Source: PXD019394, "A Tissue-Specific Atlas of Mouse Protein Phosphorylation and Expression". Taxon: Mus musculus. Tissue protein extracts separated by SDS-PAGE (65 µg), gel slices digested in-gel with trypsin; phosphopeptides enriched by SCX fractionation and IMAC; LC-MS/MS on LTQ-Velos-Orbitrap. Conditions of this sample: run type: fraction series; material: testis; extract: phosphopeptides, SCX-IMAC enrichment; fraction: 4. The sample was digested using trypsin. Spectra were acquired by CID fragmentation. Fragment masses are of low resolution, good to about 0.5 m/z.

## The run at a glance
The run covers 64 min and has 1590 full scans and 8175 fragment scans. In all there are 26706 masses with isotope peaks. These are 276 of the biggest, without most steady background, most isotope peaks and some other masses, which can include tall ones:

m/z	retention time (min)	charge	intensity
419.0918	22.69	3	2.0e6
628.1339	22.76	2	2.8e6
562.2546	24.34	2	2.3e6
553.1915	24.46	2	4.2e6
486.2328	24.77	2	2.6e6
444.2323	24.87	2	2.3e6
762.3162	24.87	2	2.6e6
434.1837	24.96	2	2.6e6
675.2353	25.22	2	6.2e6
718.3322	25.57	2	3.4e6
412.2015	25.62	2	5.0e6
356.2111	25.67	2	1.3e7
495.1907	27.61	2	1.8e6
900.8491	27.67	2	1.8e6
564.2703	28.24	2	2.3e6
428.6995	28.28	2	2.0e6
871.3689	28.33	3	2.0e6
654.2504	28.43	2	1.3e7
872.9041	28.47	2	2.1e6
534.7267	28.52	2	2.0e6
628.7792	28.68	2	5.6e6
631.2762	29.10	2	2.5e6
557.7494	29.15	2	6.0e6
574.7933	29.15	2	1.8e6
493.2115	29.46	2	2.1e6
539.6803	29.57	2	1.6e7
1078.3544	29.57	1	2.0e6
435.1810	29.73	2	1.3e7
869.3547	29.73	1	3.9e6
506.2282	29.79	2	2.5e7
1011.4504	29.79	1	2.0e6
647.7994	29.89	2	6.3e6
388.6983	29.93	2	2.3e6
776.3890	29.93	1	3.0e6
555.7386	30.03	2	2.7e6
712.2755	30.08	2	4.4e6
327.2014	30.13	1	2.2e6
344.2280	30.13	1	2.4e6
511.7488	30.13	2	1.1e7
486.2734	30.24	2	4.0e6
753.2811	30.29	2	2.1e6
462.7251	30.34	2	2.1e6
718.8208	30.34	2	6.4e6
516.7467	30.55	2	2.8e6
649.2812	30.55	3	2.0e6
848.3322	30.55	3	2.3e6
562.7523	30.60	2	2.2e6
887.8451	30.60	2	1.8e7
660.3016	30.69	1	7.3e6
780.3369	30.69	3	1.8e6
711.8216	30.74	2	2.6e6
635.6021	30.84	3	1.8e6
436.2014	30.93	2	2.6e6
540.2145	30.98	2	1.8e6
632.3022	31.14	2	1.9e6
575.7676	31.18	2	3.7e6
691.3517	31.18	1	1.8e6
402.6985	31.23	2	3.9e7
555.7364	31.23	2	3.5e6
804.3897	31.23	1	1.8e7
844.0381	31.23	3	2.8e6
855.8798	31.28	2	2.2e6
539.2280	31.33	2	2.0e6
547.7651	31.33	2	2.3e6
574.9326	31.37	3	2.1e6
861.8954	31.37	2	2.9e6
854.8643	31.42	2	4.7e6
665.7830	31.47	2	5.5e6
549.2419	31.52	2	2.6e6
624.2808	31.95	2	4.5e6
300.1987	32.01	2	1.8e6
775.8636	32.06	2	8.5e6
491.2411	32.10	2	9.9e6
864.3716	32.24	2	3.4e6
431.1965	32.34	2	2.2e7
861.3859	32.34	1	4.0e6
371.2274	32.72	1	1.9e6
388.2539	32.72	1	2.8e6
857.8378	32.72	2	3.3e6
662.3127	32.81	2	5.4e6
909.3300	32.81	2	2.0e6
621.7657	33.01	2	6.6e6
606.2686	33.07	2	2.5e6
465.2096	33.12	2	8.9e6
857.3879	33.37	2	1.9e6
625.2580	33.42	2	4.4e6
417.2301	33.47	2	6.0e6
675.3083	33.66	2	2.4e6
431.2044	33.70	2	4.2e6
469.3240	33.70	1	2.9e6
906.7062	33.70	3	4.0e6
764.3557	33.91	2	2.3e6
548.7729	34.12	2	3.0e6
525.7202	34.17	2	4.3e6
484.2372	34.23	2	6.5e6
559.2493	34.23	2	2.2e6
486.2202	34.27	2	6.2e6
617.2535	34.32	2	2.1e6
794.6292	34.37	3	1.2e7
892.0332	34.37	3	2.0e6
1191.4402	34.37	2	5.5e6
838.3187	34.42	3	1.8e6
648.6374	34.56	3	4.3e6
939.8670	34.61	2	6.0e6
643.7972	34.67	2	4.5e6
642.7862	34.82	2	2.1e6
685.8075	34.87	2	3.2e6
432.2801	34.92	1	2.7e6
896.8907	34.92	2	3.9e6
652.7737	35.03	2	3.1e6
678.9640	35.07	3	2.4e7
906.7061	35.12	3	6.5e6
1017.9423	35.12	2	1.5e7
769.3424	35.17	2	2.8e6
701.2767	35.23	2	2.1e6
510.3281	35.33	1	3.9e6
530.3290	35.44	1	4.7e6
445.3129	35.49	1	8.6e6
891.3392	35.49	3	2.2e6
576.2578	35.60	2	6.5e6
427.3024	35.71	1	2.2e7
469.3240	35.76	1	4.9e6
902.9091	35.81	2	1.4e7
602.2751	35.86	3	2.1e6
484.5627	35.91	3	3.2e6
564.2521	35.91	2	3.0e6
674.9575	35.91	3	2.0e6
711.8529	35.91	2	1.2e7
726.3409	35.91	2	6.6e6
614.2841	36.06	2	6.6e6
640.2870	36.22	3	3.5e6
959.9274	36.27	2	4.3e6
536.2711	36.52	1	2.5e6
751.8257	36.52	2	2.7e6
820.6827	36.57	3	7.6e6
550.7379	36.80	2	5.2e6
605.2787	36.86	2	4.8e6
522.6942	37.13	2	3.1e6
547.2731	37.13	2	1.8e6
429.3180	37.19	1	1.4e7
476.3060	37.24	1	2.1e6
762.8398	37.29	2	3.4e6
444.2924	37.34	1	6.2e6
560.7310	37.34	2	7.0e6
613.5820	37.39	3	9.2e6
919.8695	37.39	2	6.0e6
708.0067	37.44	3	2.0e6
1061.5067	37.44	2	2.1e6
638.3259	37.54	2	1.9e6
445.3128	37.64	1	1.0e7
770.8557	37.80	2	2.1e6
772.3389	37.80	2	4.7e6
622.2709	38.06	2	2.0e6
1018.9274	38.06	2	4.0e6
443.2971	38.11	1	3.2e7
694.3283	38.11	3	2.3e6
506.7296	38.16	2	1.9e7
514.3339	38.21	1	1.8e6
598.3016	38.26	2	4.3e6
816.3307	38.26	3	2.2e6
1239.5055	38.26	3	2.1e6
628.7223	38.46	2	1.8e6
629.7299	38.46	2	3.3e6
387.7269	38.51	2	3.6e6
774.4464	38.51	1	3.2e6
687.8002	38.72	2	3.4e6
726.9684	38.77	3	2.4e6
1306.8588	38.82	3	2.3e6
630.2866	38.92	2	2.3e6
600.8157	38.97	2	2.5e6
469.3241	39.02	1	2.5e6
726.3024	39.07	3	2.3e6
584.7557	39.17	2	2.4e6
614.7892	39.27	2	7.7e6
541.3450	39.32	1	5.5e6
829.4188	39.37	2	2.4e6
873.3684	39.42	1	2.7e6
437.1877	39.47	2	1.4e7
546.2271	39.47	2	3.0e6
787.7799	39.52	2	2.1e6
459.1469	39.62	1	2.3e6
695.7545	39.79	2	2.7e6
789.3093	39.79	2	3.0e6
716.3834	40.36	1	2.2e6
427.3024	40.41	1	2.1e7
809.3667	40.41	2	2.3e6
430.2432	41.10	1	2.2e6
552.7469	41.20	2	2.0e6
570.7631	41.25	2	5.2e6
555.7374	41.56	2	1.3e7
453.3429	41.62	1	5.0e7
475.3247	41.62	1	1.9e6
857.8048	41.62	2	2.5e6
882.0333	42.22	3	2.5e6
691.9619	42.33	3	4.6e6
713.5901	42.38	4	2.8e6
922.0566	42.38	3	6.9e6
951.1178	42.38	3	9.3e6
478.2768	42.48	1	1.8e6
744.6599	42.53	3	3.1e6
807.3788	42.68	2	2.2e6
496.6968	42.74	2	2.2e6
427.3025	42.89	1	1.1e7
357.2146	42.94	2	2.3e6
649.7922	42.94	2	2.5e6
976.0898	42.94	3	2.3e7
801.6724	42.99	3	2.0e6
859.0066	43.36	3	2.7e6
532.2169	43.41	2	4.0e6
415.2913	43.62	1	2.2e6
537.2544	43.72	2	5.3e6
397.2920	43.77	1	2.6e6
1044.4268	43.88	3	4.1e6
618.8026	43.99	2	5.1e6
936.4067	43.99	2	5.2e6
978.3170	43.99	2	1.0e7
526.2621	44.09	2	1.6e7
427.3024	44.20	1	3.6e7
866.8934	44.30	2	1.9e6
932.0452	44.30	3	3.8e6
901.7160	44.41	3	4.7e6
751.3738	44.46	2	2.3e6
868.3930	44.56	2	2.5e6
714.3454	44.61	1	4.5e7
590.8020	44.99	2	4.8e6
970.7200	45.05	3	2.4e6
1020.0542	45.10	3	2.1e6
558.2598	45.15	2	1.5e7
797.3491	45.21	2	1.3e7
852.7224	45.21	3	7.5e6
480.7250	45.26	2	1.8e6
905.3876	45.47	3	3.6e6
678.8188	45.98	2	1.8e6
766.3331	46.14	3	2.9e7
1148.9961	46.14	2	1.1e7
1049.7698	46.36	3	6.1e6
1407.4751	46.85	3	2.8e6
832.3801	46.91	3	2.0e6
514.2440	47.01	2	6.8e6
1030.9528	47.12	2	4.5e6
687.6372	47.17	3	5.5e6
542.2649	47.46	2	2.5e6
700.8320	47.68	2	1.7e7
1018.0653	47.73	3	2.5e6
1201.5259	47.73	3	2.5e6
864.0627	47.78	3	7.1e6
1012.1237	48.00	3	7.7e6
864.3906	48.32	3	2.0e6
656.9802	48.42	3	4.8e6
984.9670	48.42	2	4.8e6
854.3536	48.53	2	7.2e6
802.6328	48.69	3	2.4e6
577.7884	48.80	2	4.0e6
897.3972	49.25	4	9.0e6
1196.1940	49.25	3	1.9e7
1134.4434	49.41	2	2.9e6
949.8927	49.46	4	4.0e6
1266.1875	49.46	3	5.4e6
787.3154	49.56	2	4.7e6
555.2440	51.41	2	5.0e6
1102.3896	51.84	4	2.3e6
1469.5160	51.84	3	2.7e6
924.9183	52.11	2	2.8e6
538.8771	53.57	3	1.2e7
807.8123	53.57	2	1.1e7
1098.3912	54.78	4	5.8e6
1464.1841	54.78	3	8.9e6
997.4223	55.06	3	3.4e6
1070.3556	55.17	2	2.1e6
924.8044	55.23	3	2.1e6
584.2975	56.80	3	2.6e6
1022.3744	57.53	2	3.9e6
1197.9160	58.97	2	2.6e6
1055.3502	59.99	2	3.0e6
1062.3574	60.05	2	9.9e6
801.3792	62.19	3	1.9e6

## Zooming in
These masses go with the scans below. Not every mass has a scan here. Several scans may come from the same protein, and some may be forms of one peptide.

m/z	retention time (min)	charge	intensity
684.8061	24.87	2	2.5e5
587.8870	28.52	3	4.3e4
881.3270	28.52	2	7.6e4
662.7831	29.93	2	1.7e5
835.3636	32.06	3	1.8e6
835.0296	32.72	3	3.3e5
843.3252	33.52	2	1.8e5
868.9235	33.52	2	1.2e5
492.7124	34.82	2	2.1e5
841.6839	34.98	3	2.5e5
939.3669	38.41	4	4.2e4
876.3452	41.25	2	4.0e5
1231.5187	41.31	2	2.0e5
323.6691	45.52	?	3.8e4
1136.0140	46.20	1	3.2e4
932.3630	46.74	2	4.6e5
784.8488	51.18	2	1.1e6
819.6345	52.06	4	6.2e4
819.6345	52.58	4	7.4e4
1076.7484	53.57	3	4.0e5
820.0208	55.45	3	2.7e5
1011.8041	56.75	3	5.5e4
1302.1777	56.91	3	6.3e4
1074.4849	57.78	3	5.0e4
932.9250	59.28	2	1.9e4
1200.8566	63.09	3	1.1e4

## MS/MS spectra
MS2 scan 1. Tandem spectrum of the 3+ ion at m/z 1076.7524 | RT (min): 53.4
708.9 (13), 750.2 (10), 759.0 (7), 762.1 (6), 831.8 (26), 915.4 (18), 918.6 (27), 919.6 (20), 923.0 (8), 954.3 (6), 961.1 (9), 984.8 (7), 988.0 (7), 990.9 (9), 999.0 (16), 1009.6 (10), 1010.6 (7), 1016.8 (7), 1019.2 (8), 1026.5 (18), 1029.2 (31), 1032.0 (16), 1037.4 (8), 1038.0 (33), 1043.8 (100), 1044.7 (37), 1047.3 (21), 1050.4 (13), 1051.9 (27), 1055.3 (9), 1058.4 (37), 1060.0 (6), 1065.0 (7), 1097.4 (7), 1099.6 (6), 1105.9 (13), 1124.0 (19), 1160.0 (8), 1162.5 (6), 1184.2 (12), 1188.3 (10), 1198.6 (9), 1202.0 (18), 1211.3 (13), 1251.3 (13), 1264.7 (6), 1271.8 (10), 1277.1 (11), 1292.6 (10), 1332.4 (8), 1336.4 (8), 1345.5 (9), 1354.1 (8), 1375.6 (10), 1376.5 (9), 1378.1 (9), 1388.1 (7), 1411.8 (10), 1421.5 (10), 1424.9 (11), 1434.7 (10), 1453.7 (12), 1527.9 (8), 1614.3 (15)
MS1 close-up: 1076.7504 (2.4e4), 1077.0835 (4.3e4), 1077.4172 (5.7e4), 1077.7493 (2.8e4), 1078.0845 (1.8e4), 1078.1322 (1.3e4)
Peak annotations: none made
Ranking: no reliable match

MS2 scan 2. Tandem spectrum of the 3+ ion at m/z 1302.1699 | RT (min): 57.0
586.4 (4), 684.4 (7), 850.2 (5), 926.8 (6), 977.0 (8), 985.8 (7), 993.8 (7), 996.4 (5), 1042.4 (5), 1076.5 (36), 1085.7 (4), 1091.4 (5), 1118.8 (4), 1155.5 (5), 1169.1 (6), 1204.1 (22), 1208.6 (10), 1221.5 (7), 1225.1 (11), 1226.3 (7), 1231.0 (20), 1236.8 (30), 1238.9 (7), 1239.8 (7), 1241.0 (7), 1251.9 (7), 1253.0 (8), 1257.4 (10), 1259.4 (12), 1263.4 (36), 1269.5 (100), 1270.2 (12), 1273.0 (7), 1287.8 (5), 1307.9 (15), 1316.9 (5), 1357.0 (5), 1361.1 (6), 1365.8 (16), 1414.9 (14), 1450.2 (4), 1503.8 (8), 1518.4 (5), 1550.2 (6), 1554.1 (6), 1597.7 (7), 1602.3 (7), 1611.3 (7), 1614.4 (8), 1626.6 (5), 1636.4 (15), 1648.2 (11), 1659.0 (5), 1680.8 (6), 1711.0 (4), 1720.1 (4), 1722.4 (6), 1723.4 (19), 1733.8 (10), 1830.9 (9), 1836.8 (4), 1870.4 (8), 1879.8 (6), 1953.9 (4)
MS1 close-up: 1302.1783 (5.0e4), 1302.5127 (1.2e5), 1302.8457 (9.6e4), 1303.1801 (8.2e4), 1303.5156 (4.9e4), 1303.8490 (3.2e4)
Peak annotations:
- b16^2, 977.0
- b18-H3PO4^2, 1042.4
- y9, 1076.5
- b18^2, 1091.4
- y20-H3PO4^2, 1169.1
- y10-H2O, 1221.5
- b21^2, 1251.9
- p-H3PO4^3, 1269.5
- y23-H3PO4^2, 1357.0
- b23-H3PO4^2, 1365.8
- b23^2, 1414.9
- b25-H3PO4^2, 1450.2
- y13, 1636.4
- y28-H3PO4^2, 1648.2
- b14-H2O, 1720.1
- y14, 1723.4
- b29^2, 1733.8
- b31-H3PO4^2, 1830.9
- y15, 1836.8
- b31-H2O^2, 1870.4
Ranking: {"RMGS[+79.9663]GDS[+79.9663]SRSC[+57.0215]ETS[+79.9663]SQDLSFSYYPAENLIEYK": "15%", "RMGS[+79.9663]GDS[+79.9663]SRSC[+57.0215]ETSS[+79.9663]QDLSFSYYPAENLIEYK": "15%", "RMGS[+79.9663]GDSSRS[+79.9663]C[+57.0215]ETSS[+79.9663]QDLSFSYYPAENLIEYK": "15%", "RMGS[+79.9663]GDSS[+79.9663]RSC[+57.0215]ETSS[+79.9663]QDLSFSYYPAENLIEYK": "15%"}

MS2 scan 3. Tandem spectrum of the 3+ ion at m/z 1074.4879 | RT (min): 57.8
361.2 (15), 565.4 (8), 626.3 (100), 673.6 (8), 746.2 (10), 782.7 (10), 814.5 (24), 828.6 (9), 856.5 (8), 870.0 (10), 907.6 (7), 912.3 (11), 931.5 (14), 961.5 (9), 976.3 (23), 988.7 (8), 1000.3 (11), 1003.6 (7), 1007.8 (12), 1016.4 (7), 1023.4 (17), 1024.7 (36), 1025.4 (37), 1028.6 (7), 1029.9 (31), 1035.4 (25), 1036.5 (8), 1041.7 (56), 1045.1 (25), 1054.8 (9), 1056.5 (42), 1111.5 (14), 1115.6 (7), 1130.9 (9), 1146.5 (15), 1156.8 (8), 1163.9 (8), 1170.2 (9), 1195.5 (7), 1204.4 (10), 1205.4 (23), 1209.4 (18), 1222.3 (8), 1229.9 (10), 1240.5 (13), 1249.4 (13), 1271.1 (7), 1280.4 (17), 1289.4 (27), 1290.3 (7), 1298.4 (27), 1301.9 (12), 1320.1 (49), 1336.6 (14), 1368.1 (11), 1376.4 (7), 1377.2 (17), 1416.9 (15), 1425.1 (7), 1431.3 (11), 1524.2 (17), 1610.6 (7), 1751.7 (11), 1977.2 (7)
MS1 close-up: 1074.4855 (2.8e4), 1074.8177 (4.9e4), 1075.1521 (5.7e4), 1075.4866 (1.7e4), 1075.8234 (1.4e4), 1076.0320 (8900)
Peak annotations:
- y3, 361.2
- b6-H2O, 565.4
- y6, 626.3
- y8, 814.5
- b9, 907.6
- y9, 1000.3
- p-H3PO4^3, 1041.7
- b18-H2O^2, 1045.1
- b19^2, 1111.5
- y10, 1115.6
- b20-H2O^2, 1195.5
- b20^2, 1204.4
- a12, 1240.5
- b22-H3PO4^2, 1249.4
- y22-H3PO4^2, 1271.1
- b23-H3PO4^2 or b22^2, 1298.4
- y22^2, 1320.1
- y23-NH3^2 or y23-H2O^2, 1368.1
- y23^2, 1376.4
- b25^2, 1431.3
- b27^2, 1524.2
Ranking: {"ELAGVLPQVHGS[+79.9663]WES[+79.9663]LNEDWSTPPASVR": "85%"}

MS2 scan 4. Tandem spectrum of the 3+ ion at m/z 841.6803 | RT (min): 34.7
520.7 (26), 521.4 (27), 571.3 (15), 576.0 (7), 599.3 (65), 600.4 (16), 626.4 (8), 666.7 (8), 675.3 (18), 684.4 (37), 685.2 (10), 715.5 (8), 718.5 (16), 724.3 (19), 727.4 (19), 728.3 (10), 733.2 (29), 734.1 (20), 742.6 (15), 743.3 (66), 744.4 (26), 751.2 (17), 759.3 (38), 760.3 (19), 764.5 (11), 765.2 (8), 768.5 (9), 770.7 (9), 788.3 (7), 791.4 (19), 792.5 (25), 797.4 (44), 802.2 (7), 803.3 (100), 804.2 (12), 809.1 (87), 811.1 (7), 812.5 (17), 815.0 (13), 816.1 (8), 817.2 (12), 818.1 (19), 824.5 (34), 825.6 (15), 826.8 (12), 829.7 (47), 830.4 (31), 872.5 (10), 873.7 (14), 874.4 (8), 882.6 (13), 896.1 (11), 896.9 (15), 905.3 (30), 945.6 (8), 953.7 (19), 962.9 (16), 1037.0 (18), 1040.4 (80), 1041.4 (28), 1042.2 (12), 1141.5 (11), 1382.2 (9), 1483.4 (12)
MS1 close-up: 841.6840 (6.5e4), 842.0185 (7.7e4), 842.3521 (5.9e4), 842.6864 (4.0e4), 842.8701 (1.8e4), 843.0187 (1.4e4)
Peak annotations:
- y10^2, 571.3
- y5, 599.3
- y5 isotope, 600.4
- y11-H2O^2, 626.4
- y13^2, 727.4
- b13^2, 742.6
- y6, 759.3
- y6 isotope, 760.3
- a7, 788.3
- p-H3PO4^3, 809.1
- y14^2, 811.1
- y7, 872.5
- b17^2, 962.9
- y18^2, 1037.0
- y9, 1040.4
- y9 isotope, 1041.4
- y10, 1141.5
- b13, 1483.4
Ranking: {"SS[+79.9663]PVNNHSS[+79.9663]PSQTPALC[+57.0215]PPETR": "55%", "SS[+79.9663]PVNNHS[+79.9663]SPSQTPALC[+57.0215]PPETR": "15%", "S[+79.9663]SPVNNHSS[+79.9663]PSQTPALC[+57.0215]PPETR": "10%"}

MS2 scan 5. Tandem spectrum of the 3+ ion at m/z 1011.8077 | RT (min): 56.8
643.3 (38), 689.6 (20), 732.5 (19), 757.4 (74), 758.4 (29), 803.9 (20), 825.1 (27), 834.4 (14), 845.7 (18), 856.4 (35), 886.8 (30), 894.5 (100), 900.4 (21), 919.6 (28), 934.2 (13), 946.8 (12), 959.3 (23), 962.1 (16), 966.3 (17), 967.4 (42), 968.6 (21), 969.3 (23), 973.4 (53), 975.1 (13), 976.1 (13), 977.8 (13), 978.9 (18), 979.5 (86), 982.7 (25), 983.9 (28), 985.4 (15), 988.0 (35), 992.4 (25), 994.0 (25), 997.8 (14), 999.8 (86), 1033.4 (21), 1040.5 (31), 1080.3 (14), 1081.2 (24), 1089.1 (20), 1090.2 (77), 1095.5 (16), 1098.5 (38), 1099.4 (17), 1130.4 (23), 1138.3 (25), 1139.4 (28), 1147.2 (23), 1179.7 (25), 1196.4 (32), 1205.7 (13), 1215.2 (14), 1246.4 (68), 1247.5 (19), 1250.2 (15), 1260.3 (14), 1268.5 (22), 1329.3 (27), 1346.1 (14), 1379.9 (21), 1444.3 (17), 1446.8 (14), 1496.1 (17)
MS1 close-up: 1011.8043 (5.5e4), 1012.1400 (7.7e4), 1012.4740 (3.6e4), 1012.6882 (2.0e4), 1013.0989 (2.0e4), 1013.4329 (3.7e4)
Peak annotations:
- y6, 643.3
- y7, 757.4
- y7 isotope, 758.4
- y15^2, 803.9
- b16-H3PO4^2, 834.4
- y8, 856.4
- y16^2, 894.5
- b18-H3PO4^2, 919.6
- y27^3, 973.4
- p-H3PO4^3, 979.5
- b19-H3PO4^2, 983.9
- b19^2, 1033.4
- b20-H3PO4^2, 1040.5
- b21-H3PO4^2, 1090.2
- y10, 1098.5
- b22-H3PO4^2, 1147.2
- b22^2, 1196.4
- b12, 1246.4
- b12 isotope, 1247.5
- b26^2, 1379.9
- b27^2, 1444.3
Ranking: {"DRSSGTASS[+79.9663]VAFT[+79.9663]PLQGLEIVNPQAAEK": "20%", "DRSSGTAS[+79.9663]SVAFT[+79.9663]PLQGLEIVNPQAAEK": "15%", "DRS[+79.9663]SGTASSVAFT[+79.9663]PLQGLEIVNPQAAEK": "15%", "DRSS[+79.9663]GTASSVAFT[+79.9663]PLQGLEIVNPQAAEK": "15%"}

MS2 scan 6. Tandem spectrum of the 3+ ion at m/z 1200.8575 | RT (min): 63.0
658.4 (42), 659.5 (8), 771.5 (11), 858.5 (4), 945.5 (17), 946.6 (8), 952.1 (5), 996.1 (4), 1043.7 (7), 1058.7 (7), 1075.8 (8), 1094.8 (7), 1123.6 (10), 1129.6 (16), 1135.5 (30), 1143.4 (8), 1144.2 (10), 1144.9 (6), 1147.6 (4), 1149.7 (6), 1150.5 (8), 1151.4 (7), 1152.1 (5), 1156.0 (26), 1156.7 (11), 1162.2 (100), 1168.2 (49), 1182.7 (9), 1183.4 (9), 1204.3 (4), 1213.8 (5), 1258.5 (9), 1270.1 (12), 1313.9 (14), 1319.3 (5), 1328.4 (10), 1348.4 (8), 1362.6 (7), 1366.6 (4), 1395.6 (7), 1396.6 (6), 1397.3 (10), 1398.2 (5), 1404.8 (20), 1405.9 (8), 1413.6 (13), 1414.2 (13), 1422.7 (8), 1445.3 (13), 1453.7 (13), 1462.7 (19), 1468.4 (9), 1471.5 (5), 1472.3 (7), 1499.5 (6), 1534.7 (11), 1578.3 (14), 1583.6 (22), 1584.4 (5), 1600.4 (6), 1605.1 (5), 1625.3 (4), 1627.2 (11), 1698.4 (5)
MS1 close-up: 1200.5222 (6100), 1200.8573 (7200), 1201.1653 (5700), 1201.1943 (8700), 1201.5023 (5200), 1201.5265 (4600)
Peak annotations:
- y6, 658.4
- y6 isotope, 659.5
- y7, 771.5
- y8, 858.5
- y9, 945.5
- y9 isotope, 946.6
- b18-H3PO4^2, 1043.7
- y10, 1058.7
- b20-H3PO4^2, 1143.4
- b19^2, 1156.7
- y22^2, 1162.2
- p-H3PO4^3, 1168.2
- b20-H2O^2, 1183.4
- b23^2, 1328.4
- b24-H2O^2, 1362.6
- b26-H3PO4^2, 1422.7
- b26-H2O^2, 1462.7
Ranking: {"S[+79.9663]DDELLDDFFHDQSTATS[+79.9663]QAGTLSSIPTALTR isolated at M+1": "35%", "S[+79.9663]DDELLDDFFHDQS[+79.9663]TATSQAGTLSSIPTALTR isolated at M+1": "20%", "S[+79.9663]DDELLDDFFHDQSTAT[+79.9663]SQAGTLSSIPTALTR isolated at M+1": "15%", "S[+79.9663]DDELLDDFFHDQSTATSQAGT[+79.9663]LSSIPTALTR isolated at M+1": "10%"}

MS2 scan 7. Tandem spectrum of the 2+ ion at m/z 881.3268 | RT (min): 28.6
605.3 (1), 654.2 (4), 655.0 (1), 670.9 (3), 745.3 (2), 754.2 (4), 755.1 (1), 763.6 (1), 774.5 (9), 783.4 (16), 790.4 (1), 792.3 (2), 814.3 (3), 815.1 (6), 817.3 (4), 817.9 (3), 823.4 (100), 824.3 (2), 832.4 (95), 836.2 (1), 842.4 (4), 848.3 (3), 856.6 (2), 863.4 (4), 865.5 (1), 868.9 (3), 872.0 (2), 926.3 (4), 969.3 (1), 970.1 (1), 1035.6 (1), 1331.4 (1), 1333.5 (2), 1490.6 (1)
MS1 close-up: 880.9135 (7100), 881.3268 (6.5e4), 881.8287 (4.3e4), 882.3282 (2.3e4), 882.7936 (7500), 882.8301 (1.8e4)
Peak annotations:
- y14-H3PO4^2, 745.3
- b8-H3PO4, 754.2
- b8-H3PO4 isotope, 755.1
- y7, 823.4
- y7 isotope, 824.3
- p-H3PO4^2, 832.4
- b12, 1333.5
Ranking: {"SSS[+79.9663]PRGEASS[+79.9663]LNGESH": "30%", "SSS[+79.9663]PRGEAS[+79.9663]SLNGESH": "15%", "S[+79.9663]SS[+79.9663]PRGEASSLNGESH": "10%", "SSS[+79.9663]PRGEASSLNGES[+79.9663]H": "10%"}

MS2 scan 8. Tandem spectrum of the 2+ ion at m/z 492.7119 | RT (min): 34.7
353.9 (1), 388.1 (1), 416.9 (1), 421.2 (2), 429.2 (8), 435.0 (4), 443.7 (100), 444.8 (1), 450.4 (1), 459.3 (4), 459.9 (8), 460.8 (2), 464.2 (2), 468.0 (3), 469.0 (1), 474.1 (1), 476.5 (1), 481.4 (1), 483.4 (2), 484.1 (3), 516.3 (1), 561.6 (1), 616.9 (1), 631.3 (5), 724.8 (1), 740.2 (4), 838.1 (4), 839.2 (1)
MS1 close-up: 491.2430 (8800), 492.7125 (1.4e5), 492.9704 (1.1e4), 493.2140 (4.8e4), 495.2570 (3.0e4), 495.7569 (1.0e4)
Peak annotations:
- p-H3PO4^2, 443.7
- y5, 631.3
- b6-H3PO4, 740.2
- b6, 838.1
- b6 isotope, 839.2
Ranking: {"S[+79.9663]WDQQIK": "65%"}

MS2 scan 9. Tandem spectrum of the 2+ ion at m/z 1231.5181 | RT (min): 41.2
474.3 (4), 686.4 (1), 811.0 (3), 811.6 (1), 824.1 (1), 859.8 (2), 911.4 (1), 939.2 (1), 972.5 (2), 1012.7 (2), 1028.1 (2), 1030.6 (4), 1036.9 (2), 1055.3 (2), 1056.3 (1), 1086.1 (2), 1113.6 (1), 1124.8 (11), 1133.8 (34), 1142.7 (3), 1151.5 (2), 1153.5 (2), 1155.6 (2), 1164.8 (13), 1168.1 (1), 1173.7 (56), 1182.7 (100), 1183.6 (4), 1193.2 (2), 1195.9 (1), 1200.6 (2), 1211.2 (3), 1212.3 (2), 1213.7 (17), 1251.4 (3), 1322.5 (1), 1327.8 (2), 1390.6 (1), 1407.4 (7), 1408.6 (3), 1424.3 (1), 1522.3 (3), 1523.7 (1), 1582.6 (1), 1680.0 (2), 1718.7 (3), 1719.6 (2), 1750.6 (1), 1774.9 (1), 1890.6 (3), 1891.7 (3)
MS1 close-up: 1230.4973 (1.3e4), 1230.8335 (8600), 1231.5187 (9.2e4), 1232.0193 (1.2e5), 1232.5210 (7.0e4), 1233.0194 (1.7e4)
Peak annotations:
- y4, 474.3
- y15^2, 859.8
- y18^2, 1030.6
- b9, 1055.3
- y11-H3PO4, 1153.5
- p-H3PO4^2, 1182.7
- b10-H2O, 1193.2
- b10, 1211.2
- b10 isotope, 1212.3
- y11, 1251.4
- y12, 1407.4
- y12 isotope, 1408.6
- y14-H3PO4, 1523.7
- y15, 1718.7
- y15 isotope, 1719.6
- b15, 1750.6
- b17-H3PO4, 1890.6
- b17-H3PO4 isotope, 1891.7
Ranking: {"SWESSS[+79.9663]PVDRPELEAAS[+79.9663]PTTR": "50%", "SWES[+79.9663]SSPVDRPELEAAS[+79.9663]PTTR": "25%", "SWESS[+79.9663]SPVDRPELEAAS[+79.9663]PTTR": "10%", "S[+79.9663]WESSSPVDRPELEAAS[+79.9663]PTTR": "10%"}

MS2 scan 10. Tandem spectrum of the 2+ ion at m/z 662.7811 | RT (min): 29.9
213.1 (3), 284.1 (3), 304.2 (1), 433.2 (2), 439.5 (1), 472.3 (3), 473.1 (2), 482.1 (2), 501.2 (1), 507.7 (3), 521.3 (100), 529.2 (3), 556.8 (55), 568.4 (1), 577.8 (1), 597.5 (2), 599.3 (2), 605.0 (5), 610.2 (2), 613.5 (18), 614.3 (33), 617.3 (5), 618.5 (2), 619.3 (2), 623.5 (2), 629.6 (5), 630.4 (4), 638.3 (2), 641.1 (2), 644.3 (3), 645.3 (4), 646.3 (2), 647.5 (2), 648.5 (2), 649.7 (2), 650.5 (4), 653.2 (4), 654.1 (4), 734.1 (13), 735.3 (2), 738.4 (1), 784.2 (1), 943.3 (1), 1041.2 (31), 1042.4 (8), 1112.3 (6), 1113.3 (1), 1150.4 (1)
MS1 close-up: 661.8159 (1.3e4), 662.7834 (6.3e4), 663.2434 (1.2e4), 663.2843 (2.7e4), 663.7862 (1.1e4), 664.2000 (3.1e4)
Peak annotations:
- b2, 213.1
- b3, 284.1
- y8-H3PO4^2, 472.3
- y9-H3PO4^2, 507.7
- y8^2, 521.3
- y9^2, 556.8
- y5-H2O, 599.3
- b6-H3PO4, 610.2
- p-H3PO4^2, 614.3
- y5, 617.3
- y5 isotope, 618.5
- y8-H3PO4, 943.3
- y8, 1041.2
- y8 isotope, 1042.4
- y9, 1112.3
- y9 isotope, 1113.3
- b10, 1150.4
Ranking: {"VLAPC[+57.0215]S[+79.9663]PSEER": "98%"}

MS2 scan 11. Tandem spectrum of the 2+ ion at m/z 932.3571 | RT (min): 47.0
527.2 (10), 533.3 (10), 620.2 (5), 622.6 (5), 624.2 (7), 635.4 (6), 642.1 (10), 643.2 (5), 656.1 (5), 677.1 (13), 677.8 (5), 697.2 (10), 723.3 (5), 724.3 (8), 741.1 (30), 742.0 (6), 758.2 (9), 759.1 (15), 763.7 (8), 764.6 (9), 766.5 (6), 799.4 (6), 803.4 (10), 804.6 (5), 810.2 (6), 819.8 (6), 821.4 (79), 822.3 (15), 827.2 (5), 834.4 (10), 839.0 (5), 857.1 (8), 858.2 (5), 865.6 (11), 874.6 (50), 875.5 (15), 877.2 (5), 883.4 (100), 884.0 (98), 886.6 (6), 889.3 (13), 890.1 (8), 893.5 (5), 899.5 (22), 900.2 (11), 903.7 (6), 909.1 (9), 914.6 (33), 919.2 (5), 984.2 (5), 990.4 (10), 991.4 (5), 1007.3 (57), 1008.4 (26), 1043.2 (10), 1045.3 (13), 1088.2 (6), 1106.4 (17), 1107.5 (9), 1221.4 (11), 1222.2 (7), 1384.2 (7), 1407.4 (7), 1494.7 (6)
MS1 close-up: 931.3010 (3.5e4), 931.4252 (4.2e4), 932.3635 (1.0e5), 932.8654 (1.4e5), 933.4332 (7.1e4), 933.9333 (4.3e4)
Peak annotations:
- y5, 533.3
- y6, 620.2
- y7, 677.1
- b6, 758.2
- b7-H3PO4, 759.1
- y9, 821.4
- y9 isotope, 822.3
- b7, 857.1
- b7 isotope, 858.2
- p-H3PO4^2, 883.4
- y10-NH3, 990.4
- y10-NH3 isotope, 991.4
- y10, 1007.3
- y10 isotope, 1008.4
- b8, 1043.2
- y11, 1106.4
- y11 isotope, 1107.5
- y12, 1221.4
- y12 isotope, 1222.2
- b13-H2O, 1384.2
- y13, 1407.4
- y14, 1494.7
Ranking: {"S[+79.9663]SDSWDVWGSGSASNNK": "40%", "SS[+79.9663]DSWDVWGSGSASNNK": "35%", "SSDS[+79.9663]WDVWGSGSASNNK": "15%"}

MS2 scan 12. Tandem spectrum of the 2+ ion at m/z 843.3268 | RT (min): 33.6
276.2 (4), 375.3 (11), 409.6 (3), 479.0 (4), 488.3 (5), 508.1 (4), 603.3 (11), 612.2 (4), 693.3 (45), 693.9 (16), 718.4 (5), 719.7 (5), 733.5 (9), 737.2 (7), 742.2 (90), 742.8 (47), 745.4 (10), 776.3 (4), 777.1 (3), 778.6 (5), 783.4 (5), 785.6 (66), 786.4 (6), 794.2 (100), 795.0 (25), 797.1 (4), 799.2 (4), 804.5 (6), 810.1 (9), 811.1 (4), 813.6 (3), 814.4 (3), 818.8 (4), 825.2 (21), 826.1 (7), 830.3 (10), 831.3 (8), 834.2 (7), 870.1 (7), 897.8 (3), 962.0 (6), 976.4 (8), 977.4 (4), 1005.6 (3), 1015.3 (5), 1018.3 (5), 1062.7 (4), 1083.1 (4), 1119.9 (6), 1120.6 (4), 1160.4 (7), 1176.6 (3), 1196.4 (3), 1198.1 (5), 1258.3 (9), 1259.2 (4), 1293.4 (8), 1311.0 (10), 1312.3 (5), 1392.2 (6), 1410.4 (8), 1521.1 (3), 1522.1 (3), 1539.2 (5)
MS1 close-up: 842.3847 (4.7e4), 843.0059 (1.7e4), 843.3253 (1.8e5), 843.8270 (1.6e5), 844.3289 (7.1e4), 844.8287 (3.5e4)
Peak annotations:
- y2, 276.2
- y3, 375.3
- y4, 488.3
- y5, 603.3
- b6-H3PO4, 612.2
- y12-H3PO4^2 or b6-NH3, 693.3
- y11^2, 693.9
- y6, 718.4
- y12-H2O^2, 733.5
- y12^2, 742.2
- y13^2, 785.6
- p-H3PO4^2, 794.2
- y7-NH3, 830.3
- b8-H3PO4, 870.1
- y8, 976.4
- y8 isotope, 977.4
- b9, 1083.1
- y10-H3PO4, 1160.4
- b10, 1198.1
- y10, 1258.3
- y10 isotope, 1259.2
- b11-H2O, 1293.4
- b12-H3PO4, 1312.3
- b12, 1410.4
Ranking: {"DSPQS[+79.9663]DEEDDIVEK": "99%"}

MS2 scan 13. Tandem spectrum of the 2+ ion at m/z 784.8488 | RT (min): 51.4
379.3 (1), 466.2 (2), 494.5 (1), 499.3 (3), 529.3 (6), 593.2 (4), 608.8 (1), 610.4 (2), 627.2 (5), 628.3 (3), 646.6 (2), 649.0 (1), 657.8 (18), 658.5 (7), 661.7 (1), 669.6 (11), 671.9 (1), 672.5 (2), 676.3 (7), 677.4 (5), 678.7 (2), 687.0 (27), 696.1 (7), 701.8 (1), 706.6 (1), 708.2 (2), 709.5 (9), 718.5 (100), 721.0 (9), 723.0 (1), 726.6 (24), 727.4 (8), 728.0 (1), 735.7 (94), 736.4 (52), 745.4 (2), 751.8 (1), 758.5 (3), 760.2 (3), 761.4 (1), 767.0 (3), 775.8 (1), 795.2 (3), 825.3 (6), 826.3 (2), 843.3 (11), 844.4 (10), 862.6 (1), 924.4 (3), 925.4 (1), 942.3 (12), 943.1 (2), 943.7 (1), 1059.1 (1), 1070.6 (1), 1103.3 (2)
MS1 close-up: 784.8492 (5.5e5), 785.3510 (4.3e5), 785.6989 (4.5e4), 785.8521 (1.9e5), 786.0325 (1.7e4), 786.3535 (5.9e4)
Peak annotations:
- y4, 466.2
- b4, 499.3
- b5-H3PO4, 529.3
- b5, 627.2
- y11^2, 657.8
- b11^2, 669.6
- y6, 676.3
- p-H3PO4^2, 735.7
- y7-H3PO4, 745.4
- b7-H3PO4, 795.2
- y7-H2O, 825.3
- y7, 843.3
- y8-H2O, 924.4
- y8, 942.3
Ranking: {"SS[+79.9663]PFKVS[+79.9663]PLSFGR": "80%", "S[+79.9663]SPFKVS[+79.9663]PLSFGR": "15%"}

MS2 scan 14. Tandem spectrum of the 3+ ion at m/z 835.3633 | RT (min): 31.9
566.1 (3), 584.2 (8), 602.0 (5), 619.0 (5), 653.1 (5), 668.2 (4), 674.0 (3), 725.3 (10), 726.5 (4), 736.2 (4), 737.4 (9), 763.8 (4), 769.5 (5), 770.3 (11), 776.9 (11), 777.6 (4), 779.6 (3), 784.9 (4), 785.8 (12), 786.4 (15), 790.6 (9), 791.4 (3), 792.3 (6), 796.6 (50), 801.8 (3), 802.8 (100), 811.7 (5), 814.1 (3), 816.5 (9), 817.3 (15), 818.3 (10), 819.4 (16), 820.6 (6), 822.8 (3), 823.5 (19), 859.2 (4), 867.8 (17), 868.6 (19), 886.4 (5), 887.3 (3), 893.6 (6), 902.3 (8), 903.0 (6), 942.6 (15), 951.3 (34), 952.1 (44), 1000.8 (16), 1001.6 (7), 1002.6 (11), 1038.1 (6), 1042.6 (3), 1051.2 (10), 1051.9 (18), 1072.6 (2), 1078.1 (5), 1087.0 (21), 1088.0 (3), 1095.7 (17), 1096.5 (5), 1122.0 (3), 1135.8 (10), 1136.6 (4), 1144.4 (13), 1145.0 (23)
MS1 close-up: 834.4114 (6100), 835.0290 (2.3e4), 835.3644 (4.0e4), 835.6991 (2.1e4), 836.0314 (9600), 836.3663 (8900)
Peak annotations:
- b6-H2O, 584.2
- y11^2, 619.0
- y7 or y20^3, 725.3
- p-H3PO4^3, 802.8
- y15^2, 819.4
- y16^2, 867.8
- y17^2, 951.3
- y18^2, 1000.8
- y19-H3PO4^2 or y9-H2O, 1002.6
- y20-H3PO4^2, 1038.1
- y19^2, 1051.9
- y20^2, 1087.0
- y21-H3PO4^2, 1095.7
- y21^2, 1144.4
Ranking: {"SQDATVS[+79.9663]PGSEQSEKS[+79.9663]PGPIVSR isolated at M+1": "80%", "SQDATVS[+79.9663]PGSEQS[+79.9663]EKSPGPIVSR isolated at M+1": "10%", "SQDATVS[+79.9663]PGSEQSEKSPGPIVS[+79.9663]R isolated at M+1": "5%"}

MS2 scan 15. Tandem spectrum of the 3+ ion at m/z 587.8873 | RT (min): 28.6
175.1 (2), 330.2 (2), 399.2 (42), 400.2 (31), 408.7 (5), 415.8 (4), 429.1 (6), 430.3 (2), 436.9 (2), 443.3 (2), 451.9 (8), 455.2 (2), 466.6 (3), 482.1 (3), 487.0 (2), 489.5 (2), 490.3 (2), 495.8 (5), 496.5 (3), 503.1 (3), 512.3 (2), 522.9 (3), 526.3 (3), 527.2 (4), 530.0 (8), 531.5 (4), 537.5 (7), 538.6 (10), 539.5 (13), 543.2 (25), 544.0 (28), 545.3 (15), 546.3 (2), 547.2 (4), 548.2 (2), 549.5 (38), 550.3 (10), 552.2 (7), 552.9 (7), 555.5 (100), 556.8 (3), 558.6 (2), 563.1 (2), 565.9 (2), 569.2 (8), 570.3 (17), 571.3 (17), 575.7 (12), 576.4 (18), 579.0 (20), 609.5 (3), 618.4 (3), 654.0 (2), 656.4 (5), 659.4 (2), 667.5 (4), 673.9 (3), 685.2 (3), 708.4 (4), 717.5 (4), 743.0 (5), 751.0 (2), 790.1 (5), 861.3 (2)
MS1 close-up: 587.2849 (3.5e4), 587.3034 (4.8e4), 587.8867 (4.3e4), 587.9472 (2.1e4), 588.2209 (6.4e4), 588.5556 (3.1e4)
Peak annotations:
- y8^2, 415.8
- y4, 429.1
- y4 isotope, 430.3
- y5, 543.2
- y11^2, 544.0
- p-H3PO4^3, 555.5
- b12-H3PO4^2, 618.4
- y6, 656.4
- b7, 861.3
Ranking: {"SS[+79.9663]S[+79.9663]PRGEASSLNGESH": "35%", "S[+79.9663]SS[+79.9663]PRGEASSLNGESH": "35%", "S[+79.9663]S[+79.9663]SPRGEASSLNGESH": "10%"}

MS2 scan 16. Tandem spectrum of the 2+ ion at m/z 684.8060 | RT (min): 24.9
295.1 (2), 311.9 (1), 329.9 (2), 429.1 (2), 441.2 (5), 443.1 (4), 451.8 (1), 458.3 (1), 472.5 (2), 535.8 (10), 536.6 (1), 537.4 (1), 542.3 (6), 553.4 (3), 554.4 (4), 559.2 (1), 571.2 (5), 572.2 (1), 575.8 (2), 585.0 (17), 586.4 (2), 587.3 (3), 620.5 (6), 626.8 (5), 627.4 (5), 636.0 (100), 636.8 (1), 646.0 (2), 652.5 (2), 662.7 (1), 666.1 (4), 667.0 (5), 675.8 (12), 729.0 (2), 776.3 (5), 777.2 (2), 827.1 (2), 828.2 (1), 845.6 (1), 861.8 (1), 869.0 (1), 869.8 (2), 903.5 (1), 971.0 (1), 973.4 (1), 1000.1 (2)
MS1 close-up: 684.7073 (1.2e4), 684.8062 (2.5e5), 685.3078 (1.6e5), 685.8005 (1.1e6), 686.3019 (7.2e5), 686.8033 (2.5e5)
Peak annotations:
- y12-H3PO4^2, 535.8
- y6, 542.3
- y13-H3PO4^2, 571.2
- y12^2, 585.0
- p-H3PO4^2, 636.0
- p-H2O^2, 675.8
- b8-H3PO4, 729.0
- y8, 776.3
- y8 isotope, 777.2
- y11-H3PO4, 973.4
- y10, 1000.1
Ranking: {"[+42.0106]-SAPAGS[+79.9663]PHPAAGAR": "99%"}

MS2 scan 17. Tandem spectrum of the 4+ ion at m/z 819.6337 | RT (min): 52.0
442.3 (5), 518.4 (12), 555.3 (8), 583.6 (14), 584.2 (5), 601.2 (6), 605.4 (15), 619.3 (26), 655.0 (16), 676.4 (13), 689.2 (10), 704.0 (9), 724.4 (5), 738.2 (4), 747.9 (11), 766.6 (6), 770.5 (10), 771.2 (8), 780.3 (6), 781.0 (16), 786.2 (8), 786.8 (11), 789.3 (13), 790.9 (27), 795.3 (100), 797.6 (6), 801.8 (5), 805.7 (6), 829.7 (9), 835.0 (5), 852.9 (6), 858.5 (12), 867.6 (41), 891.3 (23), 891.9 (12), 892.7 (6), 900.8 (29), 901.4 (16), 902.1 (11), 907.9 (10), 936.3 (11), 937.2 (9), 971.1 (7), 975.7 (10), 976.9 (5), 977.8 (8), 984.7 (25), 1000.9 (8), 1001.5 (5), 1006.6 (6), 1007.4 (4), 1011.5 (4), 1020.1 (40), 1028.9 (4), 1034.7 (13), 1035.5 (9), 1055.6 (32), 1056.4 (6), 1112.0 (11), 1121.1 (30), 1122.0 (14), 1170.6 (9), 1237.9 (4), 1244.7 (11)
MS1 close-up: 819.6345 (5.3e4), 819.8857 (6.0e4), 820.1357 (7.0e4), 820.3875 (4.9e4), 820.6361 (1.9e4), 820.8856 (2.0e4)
Peak annotations:
- b5, 442.3
- b6, 555.3
- y5, 605.4
- y6, 676.4
- y20^3, 747.9
- b17-H3PO4^2, 766.6
- b16^2, 786.8
- y7, 789.3
- p-H3PO4^4, 795.3
- y16^2, 901.4
- y18-H3PO4^2, 971.1
- y17^2, 984.7
- y19-H3PO4^2, 1006.6
- y18^2, 1020.1
- y19^2, 1055.6
- y20^2, 1121.1
- y21^2, 1170.6
- b13, 1237.9
Ranking: {"APTTALPQGVVMAAS[+79.9663]PGSLHS[+79.9663]PQQLAEEATR": "65%", "APTTALPQGVVMAAS[+79.9663]PGS[+79.9663]LHSPQQLAEEATR": "20%"}

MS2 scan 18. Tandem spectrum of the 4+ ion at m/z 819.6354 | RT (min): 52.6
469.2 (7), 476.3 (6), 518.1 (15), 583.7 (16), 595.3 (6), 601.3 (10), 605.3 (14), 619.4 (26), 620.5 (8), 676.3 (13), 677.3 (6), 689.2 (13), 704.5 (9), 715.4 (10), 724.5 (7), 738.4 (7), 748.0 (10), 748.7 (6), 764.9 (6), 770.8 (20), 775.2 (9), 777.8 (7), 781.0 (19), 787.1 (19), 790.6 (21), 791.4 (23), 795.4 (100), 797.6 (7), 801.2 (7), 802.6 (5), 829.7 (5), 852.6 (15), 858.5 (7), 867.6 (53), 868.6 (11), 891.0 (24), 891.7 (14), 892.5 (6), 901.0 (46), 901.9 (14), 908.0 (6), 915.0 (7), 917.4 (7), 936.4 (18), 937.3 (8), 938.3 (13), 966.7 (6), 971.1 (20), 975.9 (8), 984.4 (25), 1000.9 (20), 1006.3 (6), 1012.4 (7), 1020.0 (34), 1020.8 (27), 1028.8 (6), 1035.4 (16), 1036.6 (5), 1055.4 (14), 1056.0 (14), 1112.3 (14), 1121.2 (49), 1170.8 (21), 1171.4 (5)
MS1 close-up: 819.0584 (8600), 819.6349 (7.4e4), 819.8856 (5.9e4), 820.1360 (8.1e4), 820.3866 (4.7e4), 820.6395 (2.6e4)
Peak annotations:
- y4, 476.3
- y5, 605.3
- y6, 676.3
- y6 isotope, 677.3
- b16^2, 787.1
- p-H3PO4^4, 795.4
- y15^2, 852.6
- y16^2, 901.0
- y8, 917.4
- b10, 936.4
- b10 isotope, 937.3
- y18-H3PO4^2, 971.1
- y17^2 or b20^2, 984.4
- y18^2, 1020.0
- b11, 1035.4
- b11 isotope, 1036.6
- y19^2, 1055.4
- y20^2, 1121.2
- y21^2, 1170.8
Ranking: {"APTTALPQGVVMAAS[+79.9663]PGSLHS[+79.9663]PQQLAEEATR": "75%", "APTTALPQGVVMAAS[+79.9663]PGS[+79.9663]LHSPQQLAEEATR": "10%"}

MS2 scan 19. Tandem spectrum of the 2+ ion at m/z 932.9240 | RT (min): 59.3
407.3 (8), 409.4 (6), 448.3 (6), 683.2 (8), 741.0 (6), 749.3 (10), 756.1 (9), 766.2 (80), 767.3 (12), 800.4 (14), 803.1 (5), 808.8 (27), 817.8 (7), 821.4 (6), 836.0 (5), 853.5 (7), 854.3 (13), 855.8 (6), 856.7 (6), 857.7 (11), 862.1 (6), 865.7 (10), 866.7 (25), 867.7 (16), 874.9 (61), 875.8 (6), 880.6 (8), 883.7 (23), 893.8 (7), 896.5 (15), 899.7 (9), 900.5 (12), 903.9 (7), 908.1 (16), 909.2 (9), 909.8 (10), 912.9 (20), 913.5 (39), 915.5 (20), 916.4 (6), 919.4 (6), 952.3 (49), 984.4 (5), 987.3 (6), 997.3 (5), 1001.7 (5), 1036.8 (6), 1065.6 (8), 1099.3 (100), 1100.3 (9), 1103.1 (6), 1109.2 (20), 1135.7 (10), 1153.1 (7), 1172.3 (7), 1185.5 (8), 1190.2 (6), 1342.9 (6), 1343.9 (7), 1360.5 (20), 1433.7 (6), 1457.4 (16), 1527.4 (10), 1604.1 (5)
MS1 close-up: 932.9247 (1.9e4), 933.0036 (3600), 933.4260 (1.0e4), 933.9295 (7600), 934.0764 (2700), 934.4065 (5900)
Peak annotations: none made
Ranking: unassigned

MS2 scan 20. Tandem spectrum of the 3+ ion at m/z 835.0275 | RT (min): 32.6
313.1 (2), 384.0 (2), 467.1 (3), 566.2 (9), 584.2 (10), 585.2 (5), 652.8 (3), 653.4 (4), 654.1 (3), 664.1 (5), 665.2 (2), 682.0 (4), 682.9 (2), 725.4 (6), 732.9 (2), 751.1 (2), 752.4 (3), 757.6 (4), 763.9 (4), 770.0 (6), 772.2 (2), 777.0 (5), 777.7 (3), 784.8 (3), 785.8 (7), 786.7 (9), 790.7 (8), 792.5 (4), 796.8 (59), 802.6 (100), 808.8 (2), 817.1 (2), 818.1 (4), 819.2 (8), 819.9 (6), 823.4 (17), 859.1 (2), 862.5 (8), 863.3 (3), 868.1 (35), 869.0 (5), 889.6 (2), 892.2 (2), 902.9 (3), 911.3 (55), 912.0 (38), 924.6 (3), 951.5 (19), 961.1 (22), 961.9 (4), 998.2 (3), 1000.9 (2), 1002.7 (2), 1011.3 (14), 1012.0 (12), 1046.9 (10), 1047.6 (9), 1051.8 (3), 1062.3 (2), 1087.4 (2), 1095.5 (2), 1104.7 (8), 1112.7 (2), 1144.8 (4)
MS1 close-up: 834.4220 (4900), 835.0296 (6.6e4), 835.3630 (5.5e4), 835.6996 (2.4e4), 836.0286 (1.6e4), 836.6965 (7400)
Peak annotations:
- b3-H3PO4, 313.1
- b5-NH3, 566.2
- b6-H3PO4, 584.2
- y7, 725.4
- b15-H3PO4^2, 757.6
- p-H3PO4^3, 802.6
- y17-H3PO4^2, 862.5
- y16^2, 868.1
- b17-H3PO4^2, 889.6
- y17^2, 911.3
- y18^2, 961.1
- y20-H3PO4^2, 998.2
- y19^2, 1011.3
- y20^2, 1046.9
- y21^2, 1104.7
Ranking: {"S[+79.9663]QDATVSPGSEQSEKS[+79.9663]PGPIVSR": "80%", "S[+79.9663]QDATVSPGSEQSEKSPGPIVS[+79.9663]R": "10%"}

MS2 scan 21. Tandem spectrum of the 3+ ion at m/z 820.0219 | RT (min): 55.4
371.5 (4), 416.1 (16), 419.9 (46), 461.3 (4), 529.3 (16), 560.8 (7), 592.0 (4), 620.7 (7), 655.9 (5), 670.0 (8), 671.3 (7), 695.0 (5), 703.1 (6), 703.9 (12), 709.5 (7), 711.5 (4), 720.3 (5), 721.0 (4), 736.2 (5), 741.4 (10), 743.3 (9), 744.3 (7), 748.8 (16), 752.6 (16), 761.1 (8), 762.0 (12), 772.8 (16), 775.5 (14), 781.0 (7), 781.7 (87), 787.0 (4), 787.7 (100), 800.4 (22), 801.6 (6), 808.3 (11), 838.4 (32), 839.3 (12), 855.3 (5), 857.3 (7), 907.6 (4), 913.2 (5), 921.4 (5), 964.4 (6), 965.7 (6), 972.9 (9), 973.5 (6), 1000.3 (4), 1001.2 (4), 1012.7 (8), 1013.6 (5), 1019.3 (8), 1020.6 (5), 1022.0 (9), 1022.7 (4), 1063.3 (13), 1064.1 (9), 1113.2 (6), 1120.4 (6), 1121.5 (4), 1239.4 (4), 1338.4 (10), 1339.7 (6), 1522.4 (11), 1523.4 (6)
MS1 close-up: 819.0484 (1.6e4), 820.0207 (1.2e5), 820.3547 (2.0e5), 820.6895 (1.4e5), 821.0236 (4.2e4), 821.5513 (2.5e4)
Peak annotations:
- y4, 416.1
- y8^2, 419.9
- y9-H3PO4^2, 461.3
- y5, 529.3
- b12^2, 670.0
- b13^2, 720.3
- y7, 741.4
- b14-H3PO4^2, 762.0
- p-H3PO4^3, 787.7
- y14^2, 800.4
- y8, 838.4
- y8 isotope, 839.3
- b18-H3PO4^2, 972.9
- y18^2, 1000.3
- y9, 1019.3
- b18^2, 1022.0
- y20-H3PO4^2, 1063.3
- y10, 1120.4
- b11, 1239.4
- b12, 1338.4
Ranking: {"SFGS[+79.9663]GTELGHWVTT[+79.9663]PPDIPGSR": "70%", "S[+79.9663]FGSGTELGHWVTT[+79.9663]PPDIPGSR": "20%", "SFGSGT[+79.9663]ELGHWVTT[+79.9663]PPDIPGSR": "5%"}

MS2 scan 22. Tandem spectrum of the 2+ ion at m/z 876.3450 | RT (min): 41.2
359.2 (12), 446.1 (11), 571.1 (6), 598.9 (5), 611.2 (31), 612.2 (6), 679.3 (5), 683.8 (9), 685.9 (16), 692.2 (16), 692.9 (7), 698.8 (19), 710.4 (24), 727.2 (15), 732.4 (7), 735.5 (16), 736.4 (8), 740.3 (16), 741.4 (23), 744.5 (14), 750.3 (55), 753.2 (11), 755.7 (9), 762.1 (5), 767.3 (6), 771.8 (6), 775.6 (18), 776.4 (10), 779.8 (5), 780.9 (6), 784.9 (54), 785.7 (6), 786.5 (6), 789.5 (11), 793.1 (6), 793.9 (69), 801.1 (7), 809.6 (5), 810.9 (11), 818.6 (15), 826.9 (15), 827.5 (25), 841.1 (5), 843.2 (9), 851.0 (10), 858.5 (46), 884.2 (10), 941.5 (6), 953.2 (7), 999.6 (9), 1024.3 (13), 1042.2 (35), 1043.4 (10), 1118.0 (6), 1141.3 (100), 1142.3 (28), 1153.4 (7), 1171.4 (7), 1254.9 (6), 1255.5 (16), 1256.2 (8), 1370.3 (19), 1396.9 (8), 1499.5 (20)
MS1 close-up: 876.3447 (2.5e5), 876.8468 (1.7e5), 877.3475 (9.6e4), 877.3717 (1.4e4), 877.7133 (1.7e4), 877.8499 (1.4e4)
Peak annotations:
- b11^2, 571.1
- y5, 611.2
- y5 isotope, 612.2
- b13^2, 685.9
- y6-H2O, 692.2
- y13^2, 698.8
- y6, 710.4
- y14-H3PO4^2, 740.3
- b14^2, 750.3
- b7, 753.2
- b15-H2O^2, 784.9
- b8-H3PO4, 786.5
- y14^2, 789.5
- b15^2, 793.9
- p-H3PO4^2, 827.5
- b8, 884.2
- b9-H2O, 953.2
- y9, 999.6
- b10-H2O, 1024.3
- b10, 1042.2
- b11, 1141.3
- b11 isotope, 1142.3
- y11-H2O, 1153.4
- y11, 1171.4
- b12, 1255.5
- b13, 1370.3
- b14, 1499.5
Ranking: {"SST[+79.9663]PKGDMSAVNDESF": "90%"}

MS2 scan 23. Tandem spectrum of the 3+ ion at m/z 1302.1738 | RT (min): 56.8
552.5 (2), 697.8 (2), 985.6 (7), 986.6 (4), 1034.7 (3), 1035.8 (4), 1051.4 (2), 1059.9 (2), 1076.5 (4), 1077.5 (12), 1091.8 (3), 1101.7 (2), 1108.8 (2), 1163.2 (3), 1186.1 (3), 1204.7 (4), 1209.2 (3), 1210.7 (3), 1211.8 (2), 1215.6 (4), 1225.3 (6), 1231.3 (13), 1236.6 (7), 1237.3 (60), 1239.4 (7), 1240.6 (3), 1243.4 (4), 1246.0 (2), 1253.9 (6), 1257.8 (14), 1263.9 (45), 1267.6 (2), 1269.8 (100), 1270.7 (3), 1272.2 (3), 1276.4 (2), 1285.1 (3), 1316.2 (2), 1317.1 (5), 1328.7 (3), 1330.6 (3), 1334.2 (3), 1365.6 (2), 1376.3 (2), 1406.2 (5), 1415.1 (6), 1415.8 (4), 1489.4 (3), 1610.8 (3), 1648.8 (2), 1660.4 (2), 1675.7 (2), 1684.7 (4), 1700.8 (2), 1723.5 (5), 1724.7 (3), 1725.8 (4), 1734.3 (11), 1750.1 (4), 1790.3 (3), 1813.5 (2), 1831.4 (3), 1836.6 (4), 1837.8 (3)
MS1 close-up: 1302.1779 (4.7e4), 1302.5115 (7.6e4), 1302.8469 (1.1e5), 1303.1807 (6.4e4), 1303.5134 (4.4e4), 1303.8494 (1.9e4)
Peak annotations:
- b17-H3PO4^2, 985.6
- b17^2, 1034.7
- y9, 1076.5
- b11-H3PO4, 1163.2
- y10, 1239.4
- y10 isotope, 1240.6
- y20^2, 1257.8
- p-H3PO4^3, 1269.8
- y12, 1489.4
- b29-H3PO4^2, 1684.7
- y14, 1723.5
- y14 isotope, 1724.7
- y15, 1836.6
Ranking: {"RMGS[+79.9663]GDSSRSC[+57.0215]ETS[+79.9663]S[+79.9663]QDLSFSYYPAENLIEYK": "15%", "RMGS[+79.9663]GDSSRSC[+57.0215]ET[+79.9663]S[+79.9663]SQDLSFSYYPAENLIEYK": "10%", "RMGS[+79.9663]GDSSRSC[+57.0215]ET[+79.9663]SS[+79.9663]QDLSFSYYPAENLIEYK": "10%", "RMGS[+79.9663]GDS[+79.9663]SRSC[+57.0215]ETS[+79.9663]SQDLSFSYYPAENLIEYK": "5%"}

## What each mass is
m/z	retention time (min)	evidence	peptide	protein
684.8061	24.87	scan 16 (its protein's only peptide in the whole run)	[+42.0106]-SAPAGS[+79.9663]PHPAAGAR	Sec24b (rests on one peptide)
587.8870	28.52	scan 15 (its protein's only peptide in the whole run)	SS[+79.9663]S[+79.9663]PRGEASSLNGESH (only a guess)	Yaf2, if the peptide is right (rests on one peptide)
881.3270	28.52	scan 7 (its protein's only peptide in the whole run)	SSS[+79.9663]PRGEASS[+79.9663]LNGESH (only a guess)	Yaf2, if the peptide is right (rests on one peptide)
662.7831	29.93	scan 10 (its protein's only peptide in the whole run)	VLAPC[+57.0215]S[+79.9663]PSEER	Itpkb (rests on one peptide)
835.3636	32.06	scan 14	SQDATVS[+79.9663]PGSEQSEKS[+79.9663]PGPIVSR isolated at M+1 (site uncertain)	Zc3hc1
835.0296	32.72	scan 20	S[+79.9663]QDATVSPGSEQSEKS[+79.9663]PGPIVSR (site uncertain)	Zc3hc1
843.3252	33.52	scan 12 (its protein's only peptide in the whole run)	DSPQS[+79.9663]DEEDDIVEK	RIKEN cDNA 4933409G03 gene (A0ABJ3HP05) (rests on one peptide)
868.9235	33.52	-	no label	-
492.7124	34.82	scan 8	S[+79.9663]WDQQIK (uncertain)	Slbp, if the peptide is right
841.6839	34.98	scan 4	SS[+79.9663]PVNNHSS[+79.9663]PSQTPALC[+57.0215]PPETR (site uncertain)	Cep170
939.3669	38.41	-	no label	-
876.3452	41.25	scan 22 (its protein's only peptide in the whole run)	SST[+79.9663]PKGDMSAVNDESF	Rybp (rests on one peptide)
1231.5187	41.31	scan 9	SWESSS[+79.9663]PVDRPELEAAS[+79.9663]PTTR (site uncertain)	Zc3hc1
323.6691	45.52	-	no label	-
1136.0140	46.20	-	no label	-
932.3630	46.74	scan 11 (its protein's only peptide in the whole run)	S[+79.9663]SDSWDVWGSGSASNNK (site uncertain)	Arfgap1 (rests on one peptide)
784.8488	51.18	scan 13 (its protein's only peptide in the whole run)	SS[+79.9663]PFKVS[+79.9663]PLSFGR (site uncertain)	Cavin2 (rests on one peptide)
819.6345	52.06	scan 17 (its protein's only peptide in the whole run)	APTTALPQGVVMAAS[+79.9663]PGSLHS[+79.9663]PQQLAEEATR (site uncertain)	Crem (rests on one peptide)
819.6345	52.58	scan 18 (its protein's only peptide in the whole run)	APTTALPQGVVMAAS[+79.9663]PGSLHS[+79.9663]PQQLAEEATR (site uncertain)	Crem (rests on one peptide)
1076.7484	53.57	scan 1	no label	-
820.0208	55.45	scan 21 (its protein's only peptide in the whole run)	SFGS[+79.9663]GTELGHWVTT[+79.9663]PPDIPGSR (site uncertain)	Slc25a46 (rests on one peptide)
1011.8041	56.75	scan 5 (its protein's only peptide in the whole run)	DRSSGTASS[+79.9663]VAFT[+79.9663]PLQGLEIVNPQAAEK (only a guess)	Prpf31, if the peptide is right (rests on one peptide)
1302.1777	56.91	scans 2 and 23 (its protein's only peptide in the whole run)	RMGS[+79.9663]GDS[+79.9663]SRSC[+57.0215]ETS[+79.9663]SQDLSFSYYPAENLIEYK (only a guess)	Phf10, if the peptide is right (rests on one peptide)
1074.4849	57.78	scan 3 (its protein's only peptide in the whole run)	ELAGVLPQVHGS[+79.9663]WES[+79.9663]LNEDWSTPPASVR	Cdc42ep1 (rests on one peptide)
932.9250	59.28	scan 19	no label	-
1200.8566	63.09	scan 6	S[+79.9663]DDELLDDFFHDQSTATS[+79.9663]QAGTLSSIPTALTR isolated at M+1 (only a guess)	Huwe1, if the peptide is right

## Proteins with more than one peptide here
- Scans 9, 14 and 20: 2 peptides of Zinc finger C3HC-type protein 1 (Zc3hc1, Q80YV2). These scans cover residues 328-350 and 353-373 of its 501 residues.